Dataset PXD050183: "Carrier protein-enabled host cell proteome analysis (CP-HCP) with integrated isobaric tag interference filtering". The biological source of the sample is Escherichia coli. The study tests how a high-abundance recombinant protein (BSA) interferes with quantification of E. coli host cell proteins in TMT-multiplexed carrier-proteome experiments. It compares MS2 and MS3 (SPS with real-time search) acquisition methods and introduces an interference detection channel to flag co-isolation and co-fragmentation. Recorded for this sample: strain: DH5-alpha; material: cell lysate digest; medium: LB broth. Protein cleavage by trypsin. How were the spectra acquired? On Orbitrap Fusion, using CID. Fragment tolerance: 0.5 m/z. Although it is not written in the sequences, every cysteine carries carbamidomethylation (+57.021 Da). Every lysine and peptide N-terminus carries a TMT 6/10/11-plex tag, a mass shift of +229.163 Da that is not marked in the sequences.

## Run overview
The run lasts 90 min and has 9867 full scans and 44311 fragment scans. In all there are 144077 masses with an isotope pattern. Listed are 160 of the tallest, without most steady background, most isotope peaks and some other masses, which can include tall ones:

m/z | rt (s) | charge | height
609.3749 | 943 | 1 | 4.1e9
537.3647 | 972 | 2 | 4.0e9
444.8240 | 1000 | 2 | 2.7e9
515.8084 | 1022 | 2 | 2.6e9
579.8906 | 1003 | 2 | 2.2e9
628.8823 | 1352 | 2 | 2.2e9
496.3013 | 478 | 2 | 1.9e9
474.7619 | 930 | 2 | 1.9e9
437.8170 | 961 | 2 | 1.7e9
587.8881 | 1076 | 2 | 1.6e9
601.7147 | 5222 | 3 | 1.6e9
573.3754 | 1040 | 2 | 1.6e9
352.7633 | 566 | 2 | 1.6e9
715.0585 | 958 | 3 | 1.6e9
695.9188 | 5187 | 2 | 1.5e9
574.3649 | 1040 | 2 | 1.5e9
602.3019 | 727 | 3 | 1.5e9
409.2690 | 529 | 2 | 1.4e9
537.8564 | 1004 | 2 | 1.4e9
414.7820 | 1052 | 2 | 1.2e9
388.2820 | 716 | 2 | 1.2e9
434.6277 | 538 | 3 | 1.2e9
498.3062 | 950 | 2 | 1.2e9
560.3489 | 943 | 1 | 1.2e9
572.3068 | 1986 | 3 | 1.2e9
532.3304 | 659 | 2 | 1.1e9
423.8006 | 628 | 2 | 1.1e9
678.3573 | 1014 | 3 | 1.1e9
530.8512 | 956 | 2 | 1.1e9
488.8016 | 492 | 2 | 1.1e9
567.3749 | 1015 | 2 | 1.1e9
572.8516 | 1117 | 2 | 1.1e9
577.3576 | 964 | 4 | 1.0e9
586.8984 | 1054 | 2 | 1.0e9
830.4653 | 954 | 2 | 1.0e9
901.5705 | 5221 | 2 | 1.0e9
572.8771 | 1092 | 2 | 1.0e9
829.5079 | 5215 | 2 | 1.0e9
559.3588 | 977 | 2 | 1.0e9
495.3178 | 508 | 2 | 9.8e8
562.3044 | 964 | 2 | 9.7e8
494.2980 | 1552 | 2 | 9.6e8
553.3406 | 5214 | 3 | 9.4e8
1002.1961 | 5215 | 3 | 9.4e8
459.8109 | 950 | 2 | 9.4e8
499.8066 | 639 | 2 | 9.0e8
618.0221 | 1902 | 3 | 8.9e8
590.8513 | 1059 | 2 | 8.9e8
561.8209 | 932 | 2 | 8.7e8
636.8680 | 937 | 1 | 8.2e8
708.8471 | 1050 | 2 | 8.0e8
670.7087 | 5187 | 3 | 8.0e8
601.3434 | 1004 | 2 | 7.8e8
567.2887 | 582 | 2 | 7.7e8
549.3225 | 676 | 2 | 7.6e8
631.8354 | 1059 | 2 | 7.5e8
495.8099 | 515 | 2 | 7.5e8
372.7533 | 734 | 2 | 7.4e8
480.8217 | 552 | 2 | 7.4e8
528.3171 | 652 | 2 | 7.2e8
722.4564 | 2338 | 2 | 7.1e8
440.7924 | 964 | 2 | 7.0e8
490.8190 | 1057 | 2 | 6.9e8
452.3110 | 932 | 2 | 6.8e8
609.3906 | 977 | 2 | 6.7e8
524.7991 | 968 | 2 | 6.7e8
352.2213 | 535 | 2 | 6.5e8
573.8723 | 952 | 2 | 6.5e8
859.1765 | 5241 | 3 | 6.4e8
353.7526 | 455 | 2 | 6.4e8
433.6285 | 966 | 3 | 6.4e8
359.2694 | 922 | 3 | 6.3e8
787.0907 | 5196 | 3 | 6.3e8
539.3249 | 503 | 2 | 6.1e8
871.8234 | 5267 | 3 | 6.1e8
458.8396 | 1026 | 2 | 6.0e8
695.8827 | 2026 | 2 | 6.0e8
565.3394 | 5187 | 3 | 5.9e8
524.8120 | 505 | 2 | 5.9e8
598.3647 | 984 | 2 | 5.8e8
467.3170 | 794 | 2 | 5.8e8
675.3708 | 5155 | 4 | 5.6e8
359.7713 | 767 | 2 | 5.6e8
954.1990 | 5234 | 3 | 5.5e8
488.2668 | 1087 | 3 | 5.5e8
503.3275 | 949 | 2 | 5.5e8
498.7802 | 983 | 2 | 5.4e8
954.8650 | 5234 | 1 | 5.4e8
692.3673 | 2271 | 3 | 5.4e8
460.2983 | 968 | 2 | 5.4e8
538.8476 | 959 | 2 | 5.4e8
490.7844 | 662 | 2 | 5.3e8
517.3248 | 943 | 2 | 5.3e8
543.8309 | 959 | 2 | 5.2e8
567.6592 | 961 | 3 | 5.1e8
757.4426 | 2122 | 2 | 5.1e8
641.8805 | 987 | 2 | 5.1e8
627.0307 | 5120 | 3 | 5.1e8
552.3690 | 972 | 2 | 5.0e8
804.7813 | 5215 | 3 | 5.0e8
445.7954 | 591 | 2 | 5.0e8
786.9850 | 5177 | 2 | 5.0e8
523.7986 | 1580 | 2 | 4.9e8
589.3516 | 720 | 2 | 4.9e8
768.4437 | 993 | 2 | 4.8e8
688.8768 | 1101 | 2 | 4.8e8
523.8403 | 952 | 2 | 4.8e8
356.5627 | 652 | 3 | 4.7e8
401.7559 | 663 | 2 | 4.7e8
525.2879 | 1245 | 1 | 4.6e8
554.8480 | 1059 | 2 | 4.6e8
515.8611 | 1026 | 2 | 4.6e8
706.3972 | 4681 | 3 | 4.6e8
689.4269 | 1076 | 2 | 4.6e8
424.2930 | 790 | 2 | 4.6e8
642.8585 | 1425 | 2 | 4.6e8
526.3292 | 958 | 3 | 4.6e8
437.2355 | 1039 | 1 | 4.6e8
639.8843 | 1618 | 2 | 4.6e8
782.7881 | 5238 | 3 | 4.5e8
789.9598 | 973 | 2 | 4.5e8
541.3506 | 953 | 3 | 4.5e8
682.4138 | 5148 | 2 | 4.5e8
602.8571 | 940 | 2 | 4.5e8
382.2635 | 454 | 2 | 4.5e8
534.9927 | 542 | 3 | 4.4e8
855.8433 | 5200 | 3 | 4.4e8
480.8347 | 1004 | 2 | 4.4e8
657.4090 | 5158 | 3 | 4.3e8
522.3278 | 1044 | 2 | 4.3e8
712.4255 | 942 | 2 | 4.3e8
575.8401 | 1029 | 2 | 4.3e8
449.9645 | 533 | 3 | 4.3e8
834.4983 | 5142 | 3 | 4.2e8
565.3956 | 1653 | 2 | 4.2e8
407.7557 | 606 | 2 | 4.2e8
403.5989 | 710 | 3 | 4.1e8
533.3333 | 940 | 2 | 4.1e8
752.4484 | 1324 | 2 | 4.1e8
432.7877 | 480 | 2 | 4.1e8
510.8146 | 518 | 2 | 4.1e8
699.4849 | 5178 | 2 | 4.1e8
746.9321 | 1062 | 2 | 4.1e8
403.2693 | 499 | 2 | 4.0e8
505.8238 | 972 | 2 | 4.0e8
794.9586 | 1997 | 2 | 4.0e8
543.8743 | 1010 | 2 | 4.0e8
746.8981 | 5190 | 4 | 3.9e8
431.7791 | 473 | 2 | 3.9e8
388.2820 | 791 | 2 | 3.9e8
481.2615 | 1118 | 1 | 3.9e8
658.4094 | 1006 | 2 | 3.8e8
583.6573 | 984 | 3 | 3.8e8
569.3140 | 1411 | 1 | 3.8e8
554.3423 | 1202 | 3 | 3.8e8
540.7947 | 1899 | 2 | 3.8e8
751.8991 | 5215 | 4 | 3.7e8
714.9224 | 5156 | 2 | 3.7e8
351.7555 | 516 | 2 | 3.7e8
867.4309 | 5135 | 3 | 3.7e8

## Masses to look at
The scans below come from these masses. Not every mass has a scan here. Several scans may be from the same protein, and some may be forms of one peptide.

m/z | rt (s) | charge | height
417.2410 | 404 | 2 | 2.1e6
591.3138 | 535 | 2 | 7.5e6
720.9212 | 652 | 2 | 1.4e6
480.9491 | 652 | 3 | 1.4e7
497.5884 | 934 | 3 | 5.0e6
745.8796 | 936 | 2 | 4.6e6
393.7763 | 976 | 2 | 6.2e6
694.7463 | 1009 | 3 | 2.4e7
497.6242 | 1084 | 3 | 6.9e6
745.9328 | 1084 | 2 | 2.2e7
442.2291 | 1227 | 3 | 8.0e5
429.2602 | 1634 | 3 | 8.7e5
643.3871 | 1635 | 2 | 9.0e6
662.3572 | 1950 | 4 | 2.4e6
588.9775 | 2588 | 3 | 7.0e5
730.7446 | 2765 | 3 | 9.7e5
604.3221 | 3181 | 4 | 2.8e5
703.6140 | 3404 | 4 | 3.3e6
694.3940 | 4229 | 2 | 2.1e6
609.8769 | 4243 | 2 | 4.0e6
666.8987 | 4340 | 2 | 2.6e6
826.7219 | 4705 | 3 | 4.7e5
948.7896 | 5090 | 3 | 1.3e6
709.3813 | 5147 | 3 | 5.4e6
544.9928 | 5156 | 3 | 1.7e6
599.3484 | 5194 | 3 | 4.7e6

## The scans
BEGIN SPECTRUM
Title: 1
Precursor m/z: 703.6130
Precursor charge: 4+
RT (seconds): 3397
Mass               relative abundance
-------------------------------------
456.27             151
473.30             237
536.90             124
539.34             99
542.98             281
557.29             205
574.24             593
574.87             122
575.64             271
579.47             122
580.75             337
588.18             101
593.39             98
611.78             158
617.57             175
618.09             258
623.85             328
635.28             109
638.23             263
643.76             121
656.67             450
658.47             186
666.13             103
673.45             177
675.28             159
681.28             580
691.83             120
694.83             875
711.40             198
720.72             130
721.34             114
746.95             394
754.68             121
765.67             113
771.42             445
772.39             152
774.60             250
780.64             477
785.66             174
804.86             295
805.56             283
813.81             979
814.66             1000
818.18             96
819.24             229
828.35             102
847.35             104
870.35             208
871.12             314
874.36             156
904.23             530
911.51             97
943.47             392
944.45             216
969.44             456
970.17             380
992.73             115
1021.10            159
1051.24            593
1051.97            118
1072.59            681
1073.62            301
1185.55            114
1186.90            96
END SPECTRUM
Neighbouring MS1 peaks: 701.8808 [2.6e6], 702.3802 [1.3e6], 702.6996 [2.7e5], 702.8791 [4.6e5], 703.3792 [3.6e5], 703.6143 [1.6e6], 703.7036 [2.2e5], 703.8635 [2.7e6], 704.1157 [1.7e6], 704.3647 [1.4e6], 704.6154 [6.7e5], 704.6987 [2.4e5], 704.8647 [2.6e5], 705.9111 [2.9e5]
Assignment: IITVDGDEIGEHQGLMYHTLGQR
ID confidence: 99%
Explained peaks: y14++ = 813.81, b8 = 1072.59, b17++ = 1051.24, y5 = 574.24, y18+++ = 681.28, b15++ = 904.23, b19+++ = 780.64, b16++ = 969.44, b5 = 771.42, b18+++ = 746.95, b7 = 943.47, y15+++ = 580.75, y16+++ = 623.85, b8 isotope = 1073.62, y4 = 473.30, b7 isotope = 944.45, y15++ = 870.35, b3 = 557.29, y6 = 711.40, y18++ = 1021.10, y7 = 874.36, b5 isotope = 772.39, b2 = 456.27, y12++ = 720.72, y17++ = 992.73, b9 = 1185.55, b14++ = 847.35, b3-H2O = 539.34

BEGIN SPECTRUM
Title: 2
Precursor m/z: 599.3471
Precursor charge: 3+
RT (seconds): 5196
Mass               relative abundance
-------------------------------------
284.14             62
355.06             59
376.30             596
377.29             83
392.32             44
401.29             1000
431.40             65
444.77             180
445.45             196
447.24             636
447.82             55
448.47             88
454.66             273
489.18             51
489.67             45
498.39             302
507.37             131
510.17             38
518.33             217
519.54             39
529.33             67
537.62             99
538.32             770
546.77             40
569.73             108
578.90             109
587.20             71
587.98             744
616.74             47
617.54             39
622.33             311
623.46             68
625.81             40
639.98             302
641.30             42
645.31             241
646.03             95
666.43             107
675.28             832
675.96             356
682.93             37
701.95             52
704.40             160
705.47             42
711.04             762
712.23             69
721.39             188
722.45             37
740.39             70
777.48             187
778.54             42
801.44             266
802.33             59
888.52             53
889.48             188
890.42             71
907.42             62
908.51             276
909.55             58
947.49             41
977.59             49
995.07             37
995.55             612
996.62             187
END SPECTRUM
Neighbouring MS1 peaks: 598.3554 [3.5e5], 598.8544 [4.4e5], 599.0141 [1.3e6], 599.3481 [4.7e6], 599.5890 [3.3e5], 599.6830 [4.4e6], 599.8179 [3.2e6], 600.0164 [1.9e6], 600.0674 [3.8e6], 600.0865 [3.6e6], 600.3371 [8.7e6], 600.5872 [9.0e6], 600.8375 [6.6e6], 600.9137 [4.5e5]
Assignment: YLGTIMSPWAAK
ID confidence: 99%
Explained peaks: y5++ = 401.29, b10++ = 675.28, b11++ = 711.04, y2 = 447.24, b7 = 995.55, y1 = 376.30, b7++ = 498.39, b9++ = 639.98, b6 = 908.51, b6++ = 454.66, y5 = 801.44, y3 = 518.33, b7 isotope = 996.62, b5 = 777.48, y6++ = 444.77, y4 = 704.40, b10-H2O++ = 666.43, y10++ = 646.03, y1 isotope = 377.29, y5 isotope = 802.33, b6 isotope = 909.55, y6 = 888.52, y4 isotope = 705.47, b5 isotope = 778.54, b8++ = 546.77, y7++ = 510.17

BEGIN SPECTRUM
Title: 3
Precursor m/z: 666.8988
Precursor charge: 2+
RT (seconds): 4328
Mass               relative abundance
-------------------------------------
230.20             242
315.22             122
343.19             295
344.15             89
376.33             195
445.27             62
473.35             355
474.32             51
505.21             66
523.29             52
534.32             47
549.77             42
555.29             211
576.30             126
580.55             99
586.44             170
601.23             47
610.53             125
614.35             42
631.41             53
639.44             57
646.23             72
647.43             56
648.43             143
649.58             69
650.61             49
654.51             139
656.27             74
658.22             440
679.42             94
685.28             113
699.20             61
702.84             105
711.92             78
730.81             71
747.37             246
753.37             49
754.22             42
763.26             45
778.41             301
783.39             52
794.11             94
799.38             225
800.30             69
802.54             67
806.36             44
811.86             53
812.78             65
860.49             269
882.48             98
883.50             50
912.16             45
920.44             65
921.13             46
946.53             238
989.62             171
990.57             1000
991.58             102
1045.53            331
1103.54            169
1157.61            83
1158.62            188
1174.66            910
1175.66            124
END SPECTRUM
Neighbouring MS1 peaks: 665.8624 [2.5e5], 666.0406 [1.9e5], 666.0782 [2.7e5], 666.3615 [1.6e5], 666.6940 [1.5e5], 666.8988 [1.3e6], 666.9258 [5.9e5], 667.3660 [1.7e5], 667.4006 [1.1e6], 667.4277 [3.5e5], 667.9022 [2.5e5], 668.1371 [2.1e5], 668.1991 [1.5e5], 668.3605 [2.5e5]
Assignment: NEIVNFVLR
ID confidence: 99%
Explained peaks: precursor-H2O++ = 658.22, b2 = 473.35, b7 = 1045.53, y7 = 860.49, y6 = 747.37, b6 = 946.53, b5 = 799.38, b8 = 1158.62, y8 = 989.62, b3 = 586.44, y5 = 648.43, b4 = 685.28, b1 = 344.15, y5 isotope = 649.58, b5 isotope = 800.30, a2 = 445.27, y5-NH3 = 631.41, b2 isotope = 474.32, y4 = 534.32

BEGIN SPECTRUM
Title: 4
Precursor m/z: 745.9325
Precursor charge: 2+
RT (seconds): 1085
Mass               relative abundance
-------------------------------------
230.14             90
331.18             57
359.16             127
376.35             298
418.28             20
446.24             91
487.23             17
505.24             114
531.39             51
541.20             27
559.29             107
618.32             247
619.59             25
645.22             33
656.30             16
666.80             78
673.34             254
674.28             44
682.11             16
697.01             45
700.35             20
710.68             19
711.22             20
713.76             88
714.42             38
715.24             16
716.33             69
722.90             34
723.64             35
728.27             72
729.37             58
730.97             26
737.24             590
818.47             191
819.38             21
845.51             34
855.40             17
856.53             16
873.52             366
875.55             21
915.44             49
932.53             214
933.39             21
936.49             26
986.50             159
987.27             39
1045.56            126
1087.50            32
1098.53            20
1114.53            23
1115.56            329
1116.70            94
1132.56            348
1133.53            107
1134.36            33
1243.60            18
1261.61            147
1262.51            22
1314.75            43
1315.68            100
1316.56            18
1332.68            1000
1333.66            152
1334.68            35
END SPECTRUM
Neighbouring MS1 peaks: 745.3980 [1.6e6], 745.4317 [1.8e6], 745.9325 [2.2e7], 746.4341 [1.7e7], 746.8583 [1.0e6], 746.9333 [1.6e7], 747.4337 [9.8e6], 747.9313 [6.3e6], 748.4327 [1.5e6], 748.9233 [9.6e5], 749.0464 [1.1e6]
Assignment: ESLNAELEK
ID confidence: 99%
Explained peaks: precursor-H2O++ = 737.24, b6 = 873.52, y8 = 1132.56, b8 = 1115.56, y1 = 376.35, b4 = 673.34, y3 = 618.32, y6 = 932.53, y5 = 818.47, b7 = 986.50, b1 = 359.16, y7 = 1045.56, y2 = 505.24, b3 = 559.29, y8 isotope = 1133.53, b8 isotope = 1116.70, b2 = 446.24, a5 = 716.33, a1 = 331.18, a3 = 531.39, y6-NH3 = 915.44, b4 isotope = 674.28, a6 = 845.51, a8 = 1087.50, b3-H2O = 541.20, y8-H2O = 1114.53, y5 isotope = 819.38, y6 isotope = 933.39, b8-NH3 = 1098.53, a2 = 418.28, y2-H2O = 487.23, b6-H2O = 855.40, b4-NH3 = 656.30

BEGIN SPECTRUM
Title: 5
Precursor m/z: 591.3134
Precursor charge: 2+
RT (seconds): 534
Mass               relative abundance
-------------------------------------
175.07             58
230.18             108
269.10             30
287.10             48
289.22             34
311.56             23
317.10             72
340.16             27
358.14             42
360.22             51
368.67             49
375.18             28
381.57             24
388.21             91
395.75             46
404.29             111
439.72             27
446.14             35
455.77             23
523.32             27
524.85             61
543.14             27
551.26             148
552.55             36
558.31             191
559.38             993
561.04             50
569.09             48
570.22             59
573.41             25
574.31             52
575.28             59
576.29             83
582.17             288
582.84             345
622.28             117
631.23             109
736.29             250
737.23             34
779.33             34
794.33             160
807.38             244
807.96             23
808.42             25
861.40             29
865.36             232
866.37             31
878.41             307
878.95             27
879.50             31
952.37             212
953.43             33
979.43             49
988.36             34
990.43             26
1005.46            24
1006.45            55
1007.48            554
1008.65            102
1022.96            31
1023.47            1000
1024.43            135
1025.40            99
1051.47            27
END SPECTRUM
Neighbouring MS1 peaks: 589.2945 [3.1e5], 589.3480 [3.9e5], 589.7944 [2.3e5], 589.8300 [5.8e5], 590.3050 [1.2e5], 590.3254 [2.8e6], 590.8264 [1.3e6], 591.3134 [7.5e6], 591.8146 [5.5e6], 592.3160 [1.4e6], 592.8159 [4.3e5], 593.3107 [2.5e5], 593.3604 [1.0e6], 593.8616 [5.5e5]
Assignment: SAYANAAER
ID confidence: 99%
Explained peaks: b8 = 1007.48, b7 = 878.41, precursor-H2O++ = 582.17, b5 = 736.29, b6 = 807.38, y8 = 865.36, y7 = 794.33, b3 = 551.26, b4 = 622.28, y6 = 631.23, b8 isotope = 1008.65, b2 = 388.21, b1 = 317.10, y1 = 175.07, a2 = 360.22, a8 = 979.43, y2-NH3 = 287.10, y3-NH3 = 358.14, y4 = 446.14, a6 = 779.33, a1 = 289.22, b5 isotope = 737.23, y8 isotope = 866.37, b7-NH3 = 861.40, y3 = 375.18, a3 = 523.32, y5-NH3 = 543.14, b8-NH3 = 990.43

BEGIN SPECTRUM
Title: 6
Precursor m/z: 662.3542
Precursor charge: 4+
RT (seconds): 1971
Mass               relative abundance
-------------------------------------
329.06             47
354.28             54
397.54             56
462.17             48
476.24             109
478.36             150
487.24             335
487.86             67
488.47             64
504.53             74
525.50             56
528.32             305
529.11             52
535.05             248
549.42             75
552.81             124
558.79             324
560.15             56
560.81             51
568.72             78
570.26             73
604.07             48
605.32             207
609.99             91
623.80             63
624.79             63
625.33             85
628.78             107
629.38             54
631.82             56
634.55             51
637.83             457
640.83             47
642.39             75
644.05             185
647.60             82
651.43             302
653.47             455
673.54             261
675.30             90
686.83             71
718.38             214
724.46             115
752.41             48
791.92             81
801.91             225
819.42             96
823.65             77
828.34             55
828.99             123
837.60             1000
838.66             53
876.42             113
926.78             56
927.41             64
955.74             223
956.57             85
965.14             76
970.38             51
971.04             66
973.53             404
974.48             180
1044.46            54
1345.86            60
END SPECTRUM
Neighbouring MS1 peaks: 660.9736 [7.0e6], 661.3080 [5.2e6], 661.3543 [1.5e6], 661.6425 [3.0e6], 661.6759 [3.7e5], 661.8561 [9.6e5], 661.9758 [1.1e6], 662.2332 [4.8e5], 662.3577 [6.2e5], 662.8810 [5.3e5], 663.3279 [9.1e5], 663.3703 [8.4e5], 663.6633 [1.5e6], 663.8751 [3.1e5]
Assignment: LLNHSELTHAPCAPGTLETLSR
ID confidence: 99%
Explained peaks: b13++ = 837.60, b9++ = 637.83, y9 = 973.53, y9++ = 487.24, b13+++ = 558.79, y12++ = 651.43, b10++ = 673.54, b12+++ = 535.05, b12++ = 801.91, y6 = 718.38, y5 = 605.32, y9 isotope = 974.48, b18+++ = 724.46, y8 = 876.42, y4 = 476.24, y7 = 819.42, b15+++ = 609.99, y18+++ = 647.60, b16++ = 965.14, y12-H2O++ = 642.39, b3 = 570.26, y13++ = 686.83, y10 = 1044.46, b4++ = 354.28, y18++ = 970.38

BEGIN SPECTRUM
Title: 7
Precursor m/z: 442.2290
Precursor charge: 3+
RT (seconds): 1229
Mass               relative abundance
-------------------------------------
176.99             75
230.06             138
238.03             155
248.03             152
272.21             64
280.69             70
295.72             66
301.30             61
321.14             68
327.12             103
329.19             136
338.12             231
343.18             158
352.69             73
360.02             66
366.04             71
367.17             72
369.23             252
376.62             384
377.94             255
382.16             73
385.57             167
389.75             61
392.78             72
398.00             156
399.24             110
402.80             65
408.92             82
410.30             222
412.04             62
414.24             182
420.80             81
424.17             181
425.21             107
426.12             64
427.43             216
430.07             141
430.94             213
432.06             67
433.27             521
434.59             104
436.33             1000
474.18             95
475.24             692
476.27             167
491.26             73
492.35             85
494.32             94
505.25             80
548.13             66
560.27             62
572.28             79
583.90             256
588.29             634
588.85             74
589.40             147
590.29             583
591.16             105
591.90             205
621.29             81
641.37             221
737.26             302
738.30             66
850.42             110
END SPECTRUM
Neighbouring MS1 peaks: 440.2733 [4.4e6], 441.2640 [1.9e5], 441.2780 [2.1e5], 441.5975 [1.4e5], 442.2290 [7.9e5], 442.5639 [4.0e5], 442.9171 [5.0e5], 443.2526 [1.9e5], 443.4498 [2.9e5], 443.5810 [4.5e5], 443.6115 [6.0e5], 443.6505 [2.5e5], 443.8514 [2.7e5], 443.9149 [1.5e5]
Assignment: MNIFDHYR
ID confidence: 95%
Explained peaks: precursor-H2O+++ = 436.33, y3 or b2 = 475.24, b3 = 588.29, y4 = 590.29, y5 = 737.26, y5++ = 369.23, y2 = 338.12, y6 or b5 = 850.42, y4 isotope = 591.16, b6++ = 494.32, y4-H2O = 572.28, y2-NH3 = 321.14, y5 isotope = 738.30, y4++ = 295.72, a3 = 560.27

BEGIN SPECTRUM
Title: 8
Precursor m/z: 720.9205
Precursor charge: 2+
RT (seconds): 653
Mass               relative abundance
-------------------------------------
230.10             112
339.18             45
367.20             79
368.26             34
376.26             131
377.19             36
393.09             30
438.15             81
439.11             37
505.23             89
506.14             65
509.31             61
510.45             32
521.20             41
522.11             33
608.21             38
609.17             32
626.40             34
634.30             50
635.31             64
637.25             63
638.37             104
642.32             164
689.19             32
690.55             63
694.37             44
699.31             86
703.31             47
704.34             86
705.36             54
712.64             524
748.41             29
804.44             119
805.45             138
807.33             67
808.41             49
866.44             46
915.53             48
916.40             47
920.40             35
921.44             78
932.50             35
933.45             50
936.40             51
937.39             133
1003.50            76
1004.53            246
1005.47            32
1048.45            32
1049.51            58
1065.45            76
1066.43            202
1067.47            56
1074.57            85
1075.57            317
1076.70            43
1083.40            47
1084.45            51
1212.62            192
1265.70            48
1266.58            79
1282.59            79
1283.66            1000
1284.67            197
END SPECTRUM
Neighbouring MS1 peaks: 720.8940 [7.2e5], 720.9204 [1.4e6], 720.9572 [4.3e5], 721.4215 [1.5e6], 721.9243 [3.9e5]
Assignment: HAAQGLEEK
ID confidence: 99%
Explained peaks: y1 = 376.26, y5 = 804.44, y2 = 505.23, y8 = 1074.57, b2 = 438.15, b1 = 367.20, y7 = 1003.50, b8 = 1065.45, b6 = 807.33, b4 = 637.25, b3 = 509.31, b7 = 936.40, y3 = 634.30, y6-NH3 = 915.53, a1 = 339.18, b5 = 694.37, y1 isotope = 377.19, y6 = 932.50, b8-NH3 = 1048.45

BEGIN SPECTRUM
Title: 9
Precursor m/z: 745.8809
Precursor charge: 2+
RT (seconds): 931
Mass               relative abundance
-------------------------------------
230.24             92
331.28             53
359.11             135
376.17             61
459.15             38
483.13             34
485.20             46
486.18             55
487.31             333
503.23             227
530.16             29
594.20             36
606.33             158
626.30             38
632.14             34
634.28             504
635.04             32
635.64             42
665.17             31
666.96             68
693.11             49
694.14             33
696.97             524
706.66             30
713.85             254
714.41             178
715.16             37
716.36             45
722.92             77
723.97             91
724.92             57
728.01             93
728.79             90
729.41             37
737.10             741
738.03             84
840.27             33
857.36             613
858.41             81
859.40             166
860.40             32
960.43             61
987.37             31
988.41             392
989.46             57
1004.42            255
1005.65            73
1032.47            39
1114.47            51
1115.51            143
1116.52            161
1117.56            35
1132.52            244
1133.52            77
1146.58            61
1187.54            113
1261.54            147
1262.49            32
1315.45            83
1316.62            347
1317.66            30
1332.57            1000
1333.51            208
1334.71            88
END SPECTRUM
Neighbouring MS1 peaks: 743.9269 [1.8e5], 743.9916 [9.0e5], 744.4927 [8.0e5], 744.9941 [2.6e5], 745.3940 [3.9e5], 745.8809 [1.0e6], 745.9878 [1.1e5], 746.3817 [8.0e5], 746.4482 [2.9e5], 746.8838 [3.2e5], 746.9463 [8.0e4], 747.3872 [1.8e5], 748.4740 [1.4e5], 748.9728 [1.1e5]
Assignment: EQFPQEQAER
ID confidence: 99%
Explained peaks: precursor-H2O++ = 737.10, y7 = 857.36, b3 = 634.28, b6 = 988.41, b9 = 1316.62, b2 = 487.31, y8 = 1004.42, y9 = 1132.52, y4 = 503.23, b4-NH3 = 714.41, b5 = 859.40, b7 = 1116.52, a3 = 606.33, y9-NH3 = 1115.51, b1 = 359.11, b8 = 1187.54, y7 isotope = 858.41, y9 isotope = 1133.52, a6 = 960.43, b6 isotope = 989.46, y4-NH3 = 486.18, a1 = 331.28, y9-H2O = 1114.47, y4-H2O = 485.20, a2 = 459.15, b7 isotope = 1117.56, y5 = 632.14, y7-NH3 = 840.27, b5 isotope = 860.40, y8-NH3 = 987.37, b9 isotope = 1317.66

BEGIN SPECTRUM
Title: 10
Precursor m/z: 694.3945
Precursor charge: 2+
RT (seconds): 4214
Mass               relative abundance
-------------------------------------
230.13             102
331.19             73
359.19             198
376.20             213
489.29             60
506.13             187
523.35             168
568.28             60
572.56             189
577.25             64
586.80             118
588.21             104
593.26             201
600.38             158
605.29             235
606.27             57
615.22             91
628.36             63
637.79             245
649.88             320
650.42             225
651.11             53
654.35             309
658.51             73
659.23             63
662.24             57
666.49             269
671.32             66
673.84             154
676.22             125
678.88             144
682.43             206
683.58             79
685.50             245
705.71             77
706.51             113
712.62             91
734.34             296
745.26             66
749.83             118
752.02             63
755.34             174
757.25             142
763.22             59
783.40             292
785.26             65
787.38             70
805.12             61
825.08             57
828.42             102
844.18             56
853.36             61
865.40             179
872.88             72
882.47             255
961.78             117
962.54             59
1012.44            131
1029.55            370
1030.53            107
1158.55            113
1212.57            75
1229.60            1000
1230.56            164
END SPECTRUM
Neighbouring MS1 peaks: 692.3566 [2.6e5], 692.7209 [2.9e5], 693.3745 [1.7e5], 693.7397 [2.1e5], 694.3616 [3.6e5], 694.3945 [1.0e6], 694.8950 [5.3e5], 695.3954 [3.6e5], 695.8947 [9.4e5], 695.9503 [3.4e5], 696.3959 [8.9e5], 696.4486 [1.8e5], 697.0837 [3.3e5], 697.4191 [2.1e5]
Assignment: EFVEMFK
ID confidence: 99%
Explained peaks: y6 = 1029.55, y3 = 654.35, b4 = 734.34, y4 = 783.40, y5 = 882.47, precursor-H2O++ = 685.50, b3 = 605.29, y1 = 376.20, b1 = 359.19, b2 = 506.13, b5 = 865.40, y2 = 523.35, b6 = 1012.44, y6 isotope = 1030.53, a1 = 331.19, a3 = 577.25, b3 isotope = 606.27

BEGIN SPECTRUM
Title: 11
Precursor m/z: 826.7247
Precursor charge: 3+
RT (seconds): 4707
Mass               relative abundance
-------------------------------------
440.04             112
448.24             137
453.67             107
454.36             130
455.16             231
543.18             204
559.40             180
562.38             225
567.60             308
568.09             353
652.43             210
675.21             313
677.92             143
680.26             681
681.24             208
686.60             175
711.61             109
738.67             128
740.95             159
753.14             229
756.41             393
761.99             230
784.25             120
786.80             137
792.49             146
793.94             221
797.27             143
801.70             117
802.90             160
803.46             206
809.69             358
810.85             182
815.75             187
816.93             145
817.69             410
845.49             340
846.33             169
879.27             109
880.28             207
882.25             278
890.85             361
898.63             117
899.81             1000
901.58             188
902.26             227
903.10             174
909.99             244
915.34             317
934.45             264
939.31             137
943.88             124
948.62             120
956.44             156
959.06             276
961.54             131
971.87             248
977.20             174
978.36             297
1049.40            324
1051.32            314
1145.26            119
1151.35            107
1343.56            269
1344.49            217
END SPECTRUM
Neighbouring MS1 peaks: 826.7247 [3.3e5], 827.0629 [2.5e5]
Assignment: unassigned

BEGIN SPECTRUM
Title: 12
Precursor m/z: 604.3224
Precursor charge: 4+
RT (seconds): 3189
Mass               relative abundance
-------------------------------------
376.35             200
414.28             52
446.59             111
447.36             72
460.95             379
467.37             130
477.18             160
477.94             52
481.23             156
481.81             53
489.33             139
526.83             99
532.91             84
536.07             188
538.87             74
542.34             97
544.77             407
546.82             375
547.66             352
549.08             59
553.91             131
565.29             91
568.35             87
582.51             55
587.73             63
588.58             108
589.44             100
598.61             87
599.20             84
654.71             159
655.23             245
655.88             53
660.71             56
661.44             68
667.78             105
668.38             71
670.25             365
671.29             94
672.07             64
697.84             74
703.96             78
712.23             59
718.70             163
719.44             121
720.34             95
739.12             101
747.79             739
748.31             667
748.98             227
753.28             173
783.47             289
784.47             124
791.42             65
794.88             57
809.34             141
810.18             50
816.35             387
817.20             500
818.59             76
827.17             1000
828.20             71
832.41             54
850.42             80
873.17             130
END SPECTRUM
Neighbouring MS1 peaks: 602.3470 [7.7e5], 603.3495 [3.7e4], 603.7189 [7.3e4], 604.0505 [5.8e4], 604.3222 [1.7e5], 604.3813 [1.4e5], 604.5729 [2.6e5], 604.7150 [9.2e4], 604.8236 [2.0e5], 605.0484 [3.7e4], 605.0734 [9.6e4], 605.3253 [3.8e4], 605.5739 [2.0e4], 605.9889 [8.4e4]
Assignment: IAQQLHWVDREPFTGTMR
ID confidence: 99%
Explained peaks: y12++ = 747.79, y13+++ = 544.77, y13++ = 816.35, b6++ = 460.95, b4 or b15+++ = 670.25, b5 = 783.47, y11++ = 655.23, y7 = 809.34, b7++ = 553.91, y14++ = 873.17, b5 isotope = 784.47, b3 = 542.34, y5 = 565.29, y7-H2O = 791.42, y6 = 712.23, b2 = 414.28, y7 isotope = 810.18

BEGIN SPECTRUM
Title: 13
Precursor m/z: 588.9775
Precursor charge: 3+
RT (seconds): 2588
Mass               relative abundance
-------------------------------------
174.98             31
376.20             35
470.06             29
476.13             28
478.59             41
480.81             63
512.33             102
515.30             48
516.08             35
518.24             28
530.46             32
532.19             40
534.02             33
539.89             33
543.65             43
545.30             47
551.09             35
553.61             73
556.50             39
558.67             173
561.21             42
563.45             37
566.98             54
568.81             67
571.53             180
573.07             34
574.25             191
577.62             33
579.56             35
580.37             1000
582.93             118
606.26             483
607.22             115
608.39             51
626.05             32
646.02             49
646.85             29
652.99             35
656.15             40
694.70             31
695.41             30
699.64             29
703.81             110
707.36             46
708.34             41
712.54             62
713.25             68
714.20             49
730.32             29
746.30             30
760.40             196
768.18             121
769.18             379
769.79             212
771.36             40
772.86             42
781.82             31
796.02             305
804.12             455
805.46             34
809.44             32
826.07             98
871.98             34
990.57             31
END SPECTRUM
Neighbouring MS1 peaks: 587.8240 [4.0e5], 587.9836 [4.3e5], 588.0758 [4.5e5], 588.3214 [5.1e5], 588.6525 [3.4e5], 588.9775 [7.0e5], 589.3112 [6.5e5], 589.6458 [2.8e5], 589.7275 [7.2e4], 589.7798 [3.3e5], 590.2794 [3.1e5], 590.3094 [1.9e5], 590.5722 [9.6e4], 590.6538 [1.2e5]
Assignment: unassigned

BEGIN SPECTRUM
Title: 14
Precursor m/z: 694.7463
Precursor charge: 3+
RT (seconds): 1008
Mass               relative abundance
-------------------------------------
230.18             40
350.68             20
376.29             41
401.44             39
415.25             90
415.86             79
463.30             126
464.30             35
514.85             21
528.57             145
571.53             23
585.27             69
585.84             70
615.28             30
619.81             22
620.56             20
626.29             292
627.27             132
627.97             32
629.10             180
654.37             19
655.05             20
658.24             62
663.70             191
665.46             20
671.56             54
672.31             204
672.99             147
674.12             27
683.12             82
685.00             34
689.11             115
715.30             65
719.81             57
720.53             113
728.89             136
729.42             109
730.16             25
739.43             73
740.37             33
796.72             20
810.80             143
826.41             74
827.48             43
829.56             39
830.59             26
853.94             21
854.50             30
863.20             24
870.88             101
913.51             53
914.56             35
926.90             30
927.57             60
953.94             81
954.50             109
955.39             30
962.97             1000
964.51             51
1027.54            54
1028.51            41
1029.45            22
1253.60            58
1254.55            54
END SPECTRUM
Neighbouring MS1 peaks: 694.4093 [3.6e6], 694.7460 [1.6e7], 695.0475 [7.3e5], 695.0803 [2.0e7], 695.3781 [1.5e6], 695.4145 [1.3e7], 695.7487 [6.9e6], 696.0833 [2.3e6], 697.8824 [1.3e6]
Assignment: LKEPENSSIYSK
ID confidence: 99%
Explained peaks: y3 = 626.29, b8++ = 672.31, b8-H2O++ or b8-NH3++ = 663.70, b7++ = 629.10, b5++ = 528.57, b10++ = 810.80, b9++ = 728.89, y2 = 463.30, precursor-H2O+++ = 689.11, y11++ = 870.88, b3++ = 415.25, y5 = 826.41, y4 = 739.43, b6++ = 585.27, y9 = 1253.60, y7 = 1027.54, y9 isotope = 1254.55, y6 = 913.51, y5 isotope = 827.48, y1 = 376.29, y7 isotope = 1028.51, b3 = 829.56, y2 isotope = 464.30, y6 isotope = 914.56, y4 isotope = 740.37, b3 isotope = 830.59, b11++ = 853.94

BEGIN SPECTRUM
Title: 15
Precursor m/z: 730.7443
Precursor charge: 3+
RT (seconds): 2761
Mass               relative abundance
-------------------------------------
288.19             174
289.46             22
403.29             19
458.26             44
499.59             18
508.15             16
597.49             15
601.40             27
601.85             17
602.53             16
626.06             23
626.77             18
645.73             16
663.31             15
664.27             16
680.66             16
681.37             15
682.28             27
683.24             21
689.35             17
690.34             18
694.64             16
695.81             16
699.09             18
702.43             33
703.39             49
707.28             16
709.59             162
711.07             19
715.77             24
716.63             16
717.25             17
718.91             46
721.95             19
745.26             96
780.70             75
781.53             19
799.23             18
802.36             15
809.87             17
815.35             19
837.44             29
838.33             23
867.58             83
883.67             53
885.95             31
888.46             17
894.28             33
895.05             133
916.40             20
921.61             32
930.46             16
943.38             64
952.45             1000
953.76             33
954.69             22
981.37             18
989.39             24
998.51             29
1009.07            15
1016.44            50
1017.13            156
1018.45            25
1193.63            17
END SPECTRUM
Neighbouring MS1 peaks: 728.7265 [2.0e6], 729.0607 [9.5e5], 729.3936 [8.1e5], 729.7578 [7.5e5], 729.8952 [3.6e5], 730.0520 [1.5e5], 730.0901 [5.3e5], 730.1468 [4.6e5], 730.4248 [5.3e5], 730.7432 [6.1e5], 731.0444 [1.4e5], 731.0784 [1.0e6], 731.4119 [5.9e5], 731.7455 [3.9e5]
Assignment: LDKVTGETGEAIDDLR
ID confidence: 99%
Explained peaks: b14++ = 952.45, y2 = 288.19, b10++ = 745.26, b11++ = 780.70, b2 = 458.26, y6 = 702.43, b7++ = 601.40, y9 = 989.39

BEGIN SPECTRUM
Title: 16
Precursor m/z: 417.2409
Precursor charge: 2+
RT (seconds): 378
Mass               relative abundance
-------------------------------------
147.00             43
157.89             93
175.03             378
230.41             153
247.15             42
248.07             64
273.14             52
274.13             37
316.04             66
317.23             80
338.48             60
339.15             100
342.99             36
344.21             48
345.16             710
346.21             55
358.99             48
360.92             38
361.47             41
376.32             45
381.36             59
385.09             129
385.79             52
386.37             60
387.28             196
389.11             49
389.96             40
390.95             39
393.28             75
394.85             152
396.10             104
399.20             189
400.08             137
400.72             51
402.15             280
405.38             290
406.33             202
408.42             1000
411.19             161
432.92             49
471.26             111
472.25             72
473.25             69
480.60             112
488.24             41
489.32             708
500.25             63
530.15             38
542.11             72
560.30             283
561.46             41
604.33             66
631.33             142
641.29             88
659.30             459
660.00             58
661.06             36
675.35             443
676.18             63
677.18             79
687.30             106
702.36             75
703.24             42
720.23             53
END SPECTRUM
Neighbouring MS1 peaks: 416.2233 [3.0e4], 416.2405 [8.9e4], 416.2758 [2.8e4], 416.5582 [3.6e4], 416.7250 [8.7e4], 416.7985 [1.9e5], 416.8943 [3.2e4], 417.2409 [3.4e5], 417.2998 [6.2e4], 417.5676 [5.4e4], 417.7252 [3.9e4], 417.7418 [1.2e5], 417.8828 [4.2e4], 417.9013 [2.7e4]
Assignment: no reliable match

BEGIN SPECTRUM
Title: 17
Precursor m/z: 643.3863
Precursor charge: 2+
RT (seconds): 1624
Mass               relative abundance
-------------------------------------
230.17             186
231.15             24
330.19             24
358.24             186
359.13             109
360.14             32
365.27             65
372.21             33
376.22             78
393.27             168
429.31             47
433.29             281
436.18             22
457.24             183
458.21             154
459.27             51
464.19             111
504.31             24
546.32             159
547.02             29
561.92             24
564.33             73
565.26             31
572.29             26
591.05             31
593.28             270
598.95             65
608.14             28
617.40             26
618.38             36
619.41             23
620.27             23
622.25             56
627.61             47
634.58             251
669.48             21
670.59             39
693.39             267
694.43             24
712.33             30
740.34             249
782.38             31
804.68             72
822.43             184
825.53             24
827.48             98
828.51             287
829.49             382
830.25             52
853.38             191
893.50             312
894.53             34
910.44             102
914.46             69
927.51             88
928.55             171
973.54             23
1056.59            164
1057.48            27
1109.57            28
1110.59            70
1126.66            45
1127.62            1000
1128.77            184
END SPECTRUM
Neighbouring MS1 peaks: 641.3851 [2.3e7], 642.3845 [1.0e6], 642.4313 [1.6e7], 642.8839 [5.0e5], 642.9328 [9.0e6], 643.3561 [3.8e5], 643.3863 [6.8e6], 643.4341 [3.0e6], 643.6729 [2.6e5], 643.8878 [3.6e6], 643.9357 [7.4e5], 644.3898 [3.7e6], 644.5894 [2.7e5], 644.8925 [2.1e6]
Assignment: YAEFIGK
ID confidence: 99%
Explained peaks: y6 = 893.50, y2 = 433.29, b3 = 593.28, y4 = 693.39, precursor-H2O++ = 634.58, b4 = 740.34, b5 = 853.38, y1-H2O = 358.24, y5 = 822.43, b1 = 393.27, y3 = 546.32, b2 = 464.19, b6 = 910.44, y1 = 376.22, a1 = 365.27, y6 isotope = 894.53, a4 = 712.33, y4 isotope = 694.43, a2 = 436.18

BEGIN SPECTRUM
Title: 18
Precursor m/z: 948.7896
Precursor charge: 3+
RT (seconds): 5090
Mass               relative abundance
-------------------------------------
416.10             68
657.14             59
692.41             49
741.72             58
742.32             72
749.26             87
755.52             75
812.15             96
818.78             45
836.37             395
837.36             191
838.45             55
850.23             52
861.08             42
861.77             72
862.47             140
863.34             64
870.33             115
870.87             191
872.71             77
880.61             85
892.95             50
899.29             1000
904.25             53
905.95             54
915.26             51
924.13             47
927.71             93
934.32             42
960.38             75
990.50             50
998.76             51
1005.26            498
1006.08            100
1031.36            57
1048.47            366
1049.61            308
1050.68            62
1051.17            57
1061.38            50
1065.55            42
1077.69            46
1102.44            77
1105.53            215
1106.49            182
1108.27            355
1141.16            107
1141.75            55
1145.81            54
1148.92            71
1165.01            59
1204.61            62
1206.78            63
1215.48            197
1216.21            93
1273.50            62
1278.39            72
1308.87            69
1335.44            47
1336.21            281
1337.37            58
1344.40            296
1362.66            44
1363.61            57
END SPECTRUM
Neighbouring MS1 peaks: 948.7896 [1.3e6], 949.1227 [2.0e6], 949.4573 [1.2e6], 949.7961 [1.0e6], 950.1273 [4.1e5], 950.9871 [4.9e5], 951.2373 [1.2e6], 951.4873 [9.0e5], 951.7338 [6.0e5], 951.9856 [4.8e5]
Assignment: ADFWIQDQEYRDPDTGQLFDR
ID confidence: 99%
Explained peaks: b12++ = 899.29, b14++ = 1005.26, y7 = 836.37, y9 = 1048.47, y9 isotope = 1049.61, b7 = 1105.53, y19++ or b8-H2O = 1215.48, y7 isotope = 837.36, y14++ = 870.87, b7 isotope = 1106.49, b5 = 862.47, y15++ = 927.71, b4 = 749.26, b5 isotope = 863.34, b18++ = 1204.61, y12++ = 741.72, b6 = 990.50, b9 = 1362.66

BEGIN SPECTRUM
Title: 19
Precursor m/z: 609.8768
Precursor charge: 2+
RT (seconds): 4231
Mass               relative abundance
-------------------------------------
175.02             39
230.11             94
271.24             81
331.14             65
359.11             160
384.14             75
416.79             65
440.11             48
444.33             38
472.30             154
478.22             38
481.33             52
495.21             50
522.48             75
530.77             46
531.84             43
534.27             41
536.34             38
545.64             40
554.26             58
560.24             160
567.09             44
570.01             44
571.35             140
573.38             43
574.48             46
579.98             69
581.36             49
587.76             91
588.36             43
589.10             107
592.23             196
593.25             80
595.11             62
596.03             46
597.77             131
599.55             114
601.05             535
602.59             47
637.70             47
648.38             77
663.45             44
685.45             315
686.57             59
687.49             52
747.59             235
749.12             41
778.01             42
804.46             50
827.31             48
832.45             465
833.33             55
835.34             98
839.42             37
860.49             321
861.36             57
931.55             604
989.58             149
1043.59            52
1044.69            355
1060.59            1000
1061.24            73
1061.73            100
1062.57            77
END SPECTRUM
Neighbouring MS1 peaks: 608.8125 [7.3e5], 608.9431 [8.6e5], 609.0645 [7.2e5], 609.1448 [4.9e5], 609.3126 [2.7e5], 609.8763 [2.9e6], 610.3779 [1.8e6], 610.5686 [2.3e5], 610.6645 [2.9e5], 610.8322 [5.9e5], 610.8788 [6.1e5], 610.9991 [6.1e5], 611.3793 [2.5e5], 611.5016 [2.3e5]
Relative to scan 3, the neutral mass is about 114.04 Da lighter. Recurring here: that scan's y4, y5, y6 and y7. Shifted by that mass: that scan's b2 to 359.11 (b1 here), b3 to 472.30 (b2 here), b4 to 571.35 (b3 here), b5 to 685.45 (b4 here), b6 to 832.45 (b5 here).
Assignment: EIVNFVLR
ID confidence: 99%
Explained peaks: b6 = 931.55, precursor-H2O++ = 601.05, b5 = 832.45, b7 = 1044.69, y7 = 860.49, b4 = 685.45, y6 = 747.59, b1 = 359.11, b2 = 472.30, b3 = 571.35, y2-NH3 = 271.24, y5 = 648.38, a1 = 331.14, b4 isotope = 686.57, y7 isotope = 861.36, b5 isotope = 833.33, a5 = 804.46, y4 = 534.27, y1 = 175.02, a2 = 444.33

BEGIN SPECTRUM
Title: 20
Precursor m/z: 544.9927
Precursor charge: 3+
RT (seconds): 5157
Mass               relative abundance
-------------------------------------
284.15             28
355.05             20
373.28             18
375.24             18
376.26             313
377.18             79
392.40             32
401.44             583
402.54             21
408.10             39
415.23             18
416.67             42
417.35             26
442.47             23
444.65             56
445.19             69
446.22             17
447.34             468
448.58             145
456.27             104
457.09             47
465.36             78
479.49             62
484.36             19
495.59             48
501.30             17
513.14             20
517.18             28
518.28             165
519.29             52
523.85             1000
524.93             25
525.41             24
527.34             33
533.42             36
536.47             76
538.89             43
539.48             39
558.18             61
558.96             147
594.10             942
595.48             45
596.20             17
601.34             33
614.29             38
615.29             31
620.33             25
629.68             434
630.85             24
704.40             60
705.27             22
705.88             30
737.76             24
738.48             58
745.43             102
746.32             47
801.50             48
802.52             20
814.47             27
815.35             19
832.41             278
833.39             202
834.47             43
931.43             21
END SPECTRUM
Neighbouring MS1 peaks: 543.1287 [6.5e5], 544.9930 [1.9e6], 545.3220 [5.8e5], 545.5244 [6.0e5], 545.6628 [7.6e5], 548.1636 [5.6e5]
Compared with scan 2, the neutral mass is about 163.06 Da lighter. Shared peaks include that scan's y1, y2, y3, y4, y5 and y5++. Moved by the same mass, divided by the ion's charge: that scan's b5 to 614.29 (b4 here), b6 to 745.43 (b5 here), b7 to 832.41 (b6 here), b10++ to 594.10 (b9++ here), b11++ to 629.68 (b10++ here).
Assignment: LGTIMSPWAAK
ID confidence: 99%
Explained peaks: b9++ = 594.10, y5++ = 401.44, y2 = 447.34, b10++ = 629.68, y1 = 376.26, b6 = 832.41, y3 = 518.28, b7-H2O++ = 456.27, b5 = 745.43, y1 isotope = 377.18, y4 = 704.40, y3 isotope = 519.29, y5 = 801.50, b5 isotope = 746.32, b4 = 614.29, b6-H2O = 814.47, y4 isotope = 705.27, y5 isotope = 802.52

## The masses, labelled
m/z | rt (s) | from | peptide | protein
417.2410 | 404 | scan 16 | unassigned | -
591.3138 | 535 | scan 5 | SAYANAAER | yeaG
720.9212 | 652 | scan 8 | HAAQGLEEK | yeaG
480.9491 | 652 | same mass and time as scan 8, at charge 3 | HAAQGLEEK | yeaG
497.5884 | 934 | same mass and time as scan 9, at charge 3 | EQFPQEQAER | yeaG
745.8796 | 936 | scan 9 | EQFPQEQAER | yeaG
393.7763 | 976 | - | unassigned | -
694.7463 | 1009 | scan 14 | LKEPENSSIYSK | yeaG
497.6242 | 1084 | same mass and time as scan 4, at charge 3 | ESLNAELEK | yeaG
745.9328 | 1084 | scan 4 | ESLNAELEK | yeaG
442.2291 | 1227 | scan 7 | MNIFDHYR | yeaG
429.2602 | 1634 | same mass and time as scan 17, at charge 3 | YAEFIGK | yeaG
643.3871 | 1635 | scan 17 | YAEFIGK | yeaG
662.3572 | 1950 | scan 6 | LLNHSELTHAPCAPGTLETLSR | yeaG
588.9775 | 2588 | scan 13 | unassigned | -
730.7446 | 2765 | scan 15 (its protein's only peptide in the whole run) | LDKVTGETGEAIDDLR | ygfB (rests on one peptide)
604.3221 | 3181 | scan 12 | IAQQLHWVDREPFTGTMR | mnmA
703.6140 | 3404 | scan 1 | IITVDGDEIGEHQGLMYHTLGQR | mnmA
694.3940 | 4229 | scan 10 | EFVEMFK | yeaG
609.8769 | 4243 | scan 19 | EIVNFVLR | yeaG
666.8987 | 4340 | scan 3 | NEIVNFVLR | yeaG
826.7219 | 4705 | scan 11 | unassigned | -
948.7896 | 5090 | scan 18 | ADFWIQDQEYRDPDTGQLFDR | yeaG
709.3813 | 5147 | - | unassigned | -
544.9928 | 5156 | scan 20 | LGTIMSPWAAK | yeaG
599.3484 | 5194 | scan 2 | YLGTIMSPWAAK | yeaG

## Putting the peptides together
- Scans 1 and 12: 2 peptides of tRNA-specific 2-thiouridylase MnmA (mnmA, Q8X735). These scans cover residues 221-243 and 288-305 of its 368 residues.
- Scans 2, 3, 4, 5, 6, 7, 8, 9, 10, 14, 17, 18, 19 and 20: 14 peptides of Serine/threonine kinase YeaG (yeaG, P0ACY5). These scans cover residues 1-8, 33-41, 94-102, 171-182, 260-266, 345-366, 373-384, 457-466, 479-485, 510-539 and 554-562 of its 644 residues.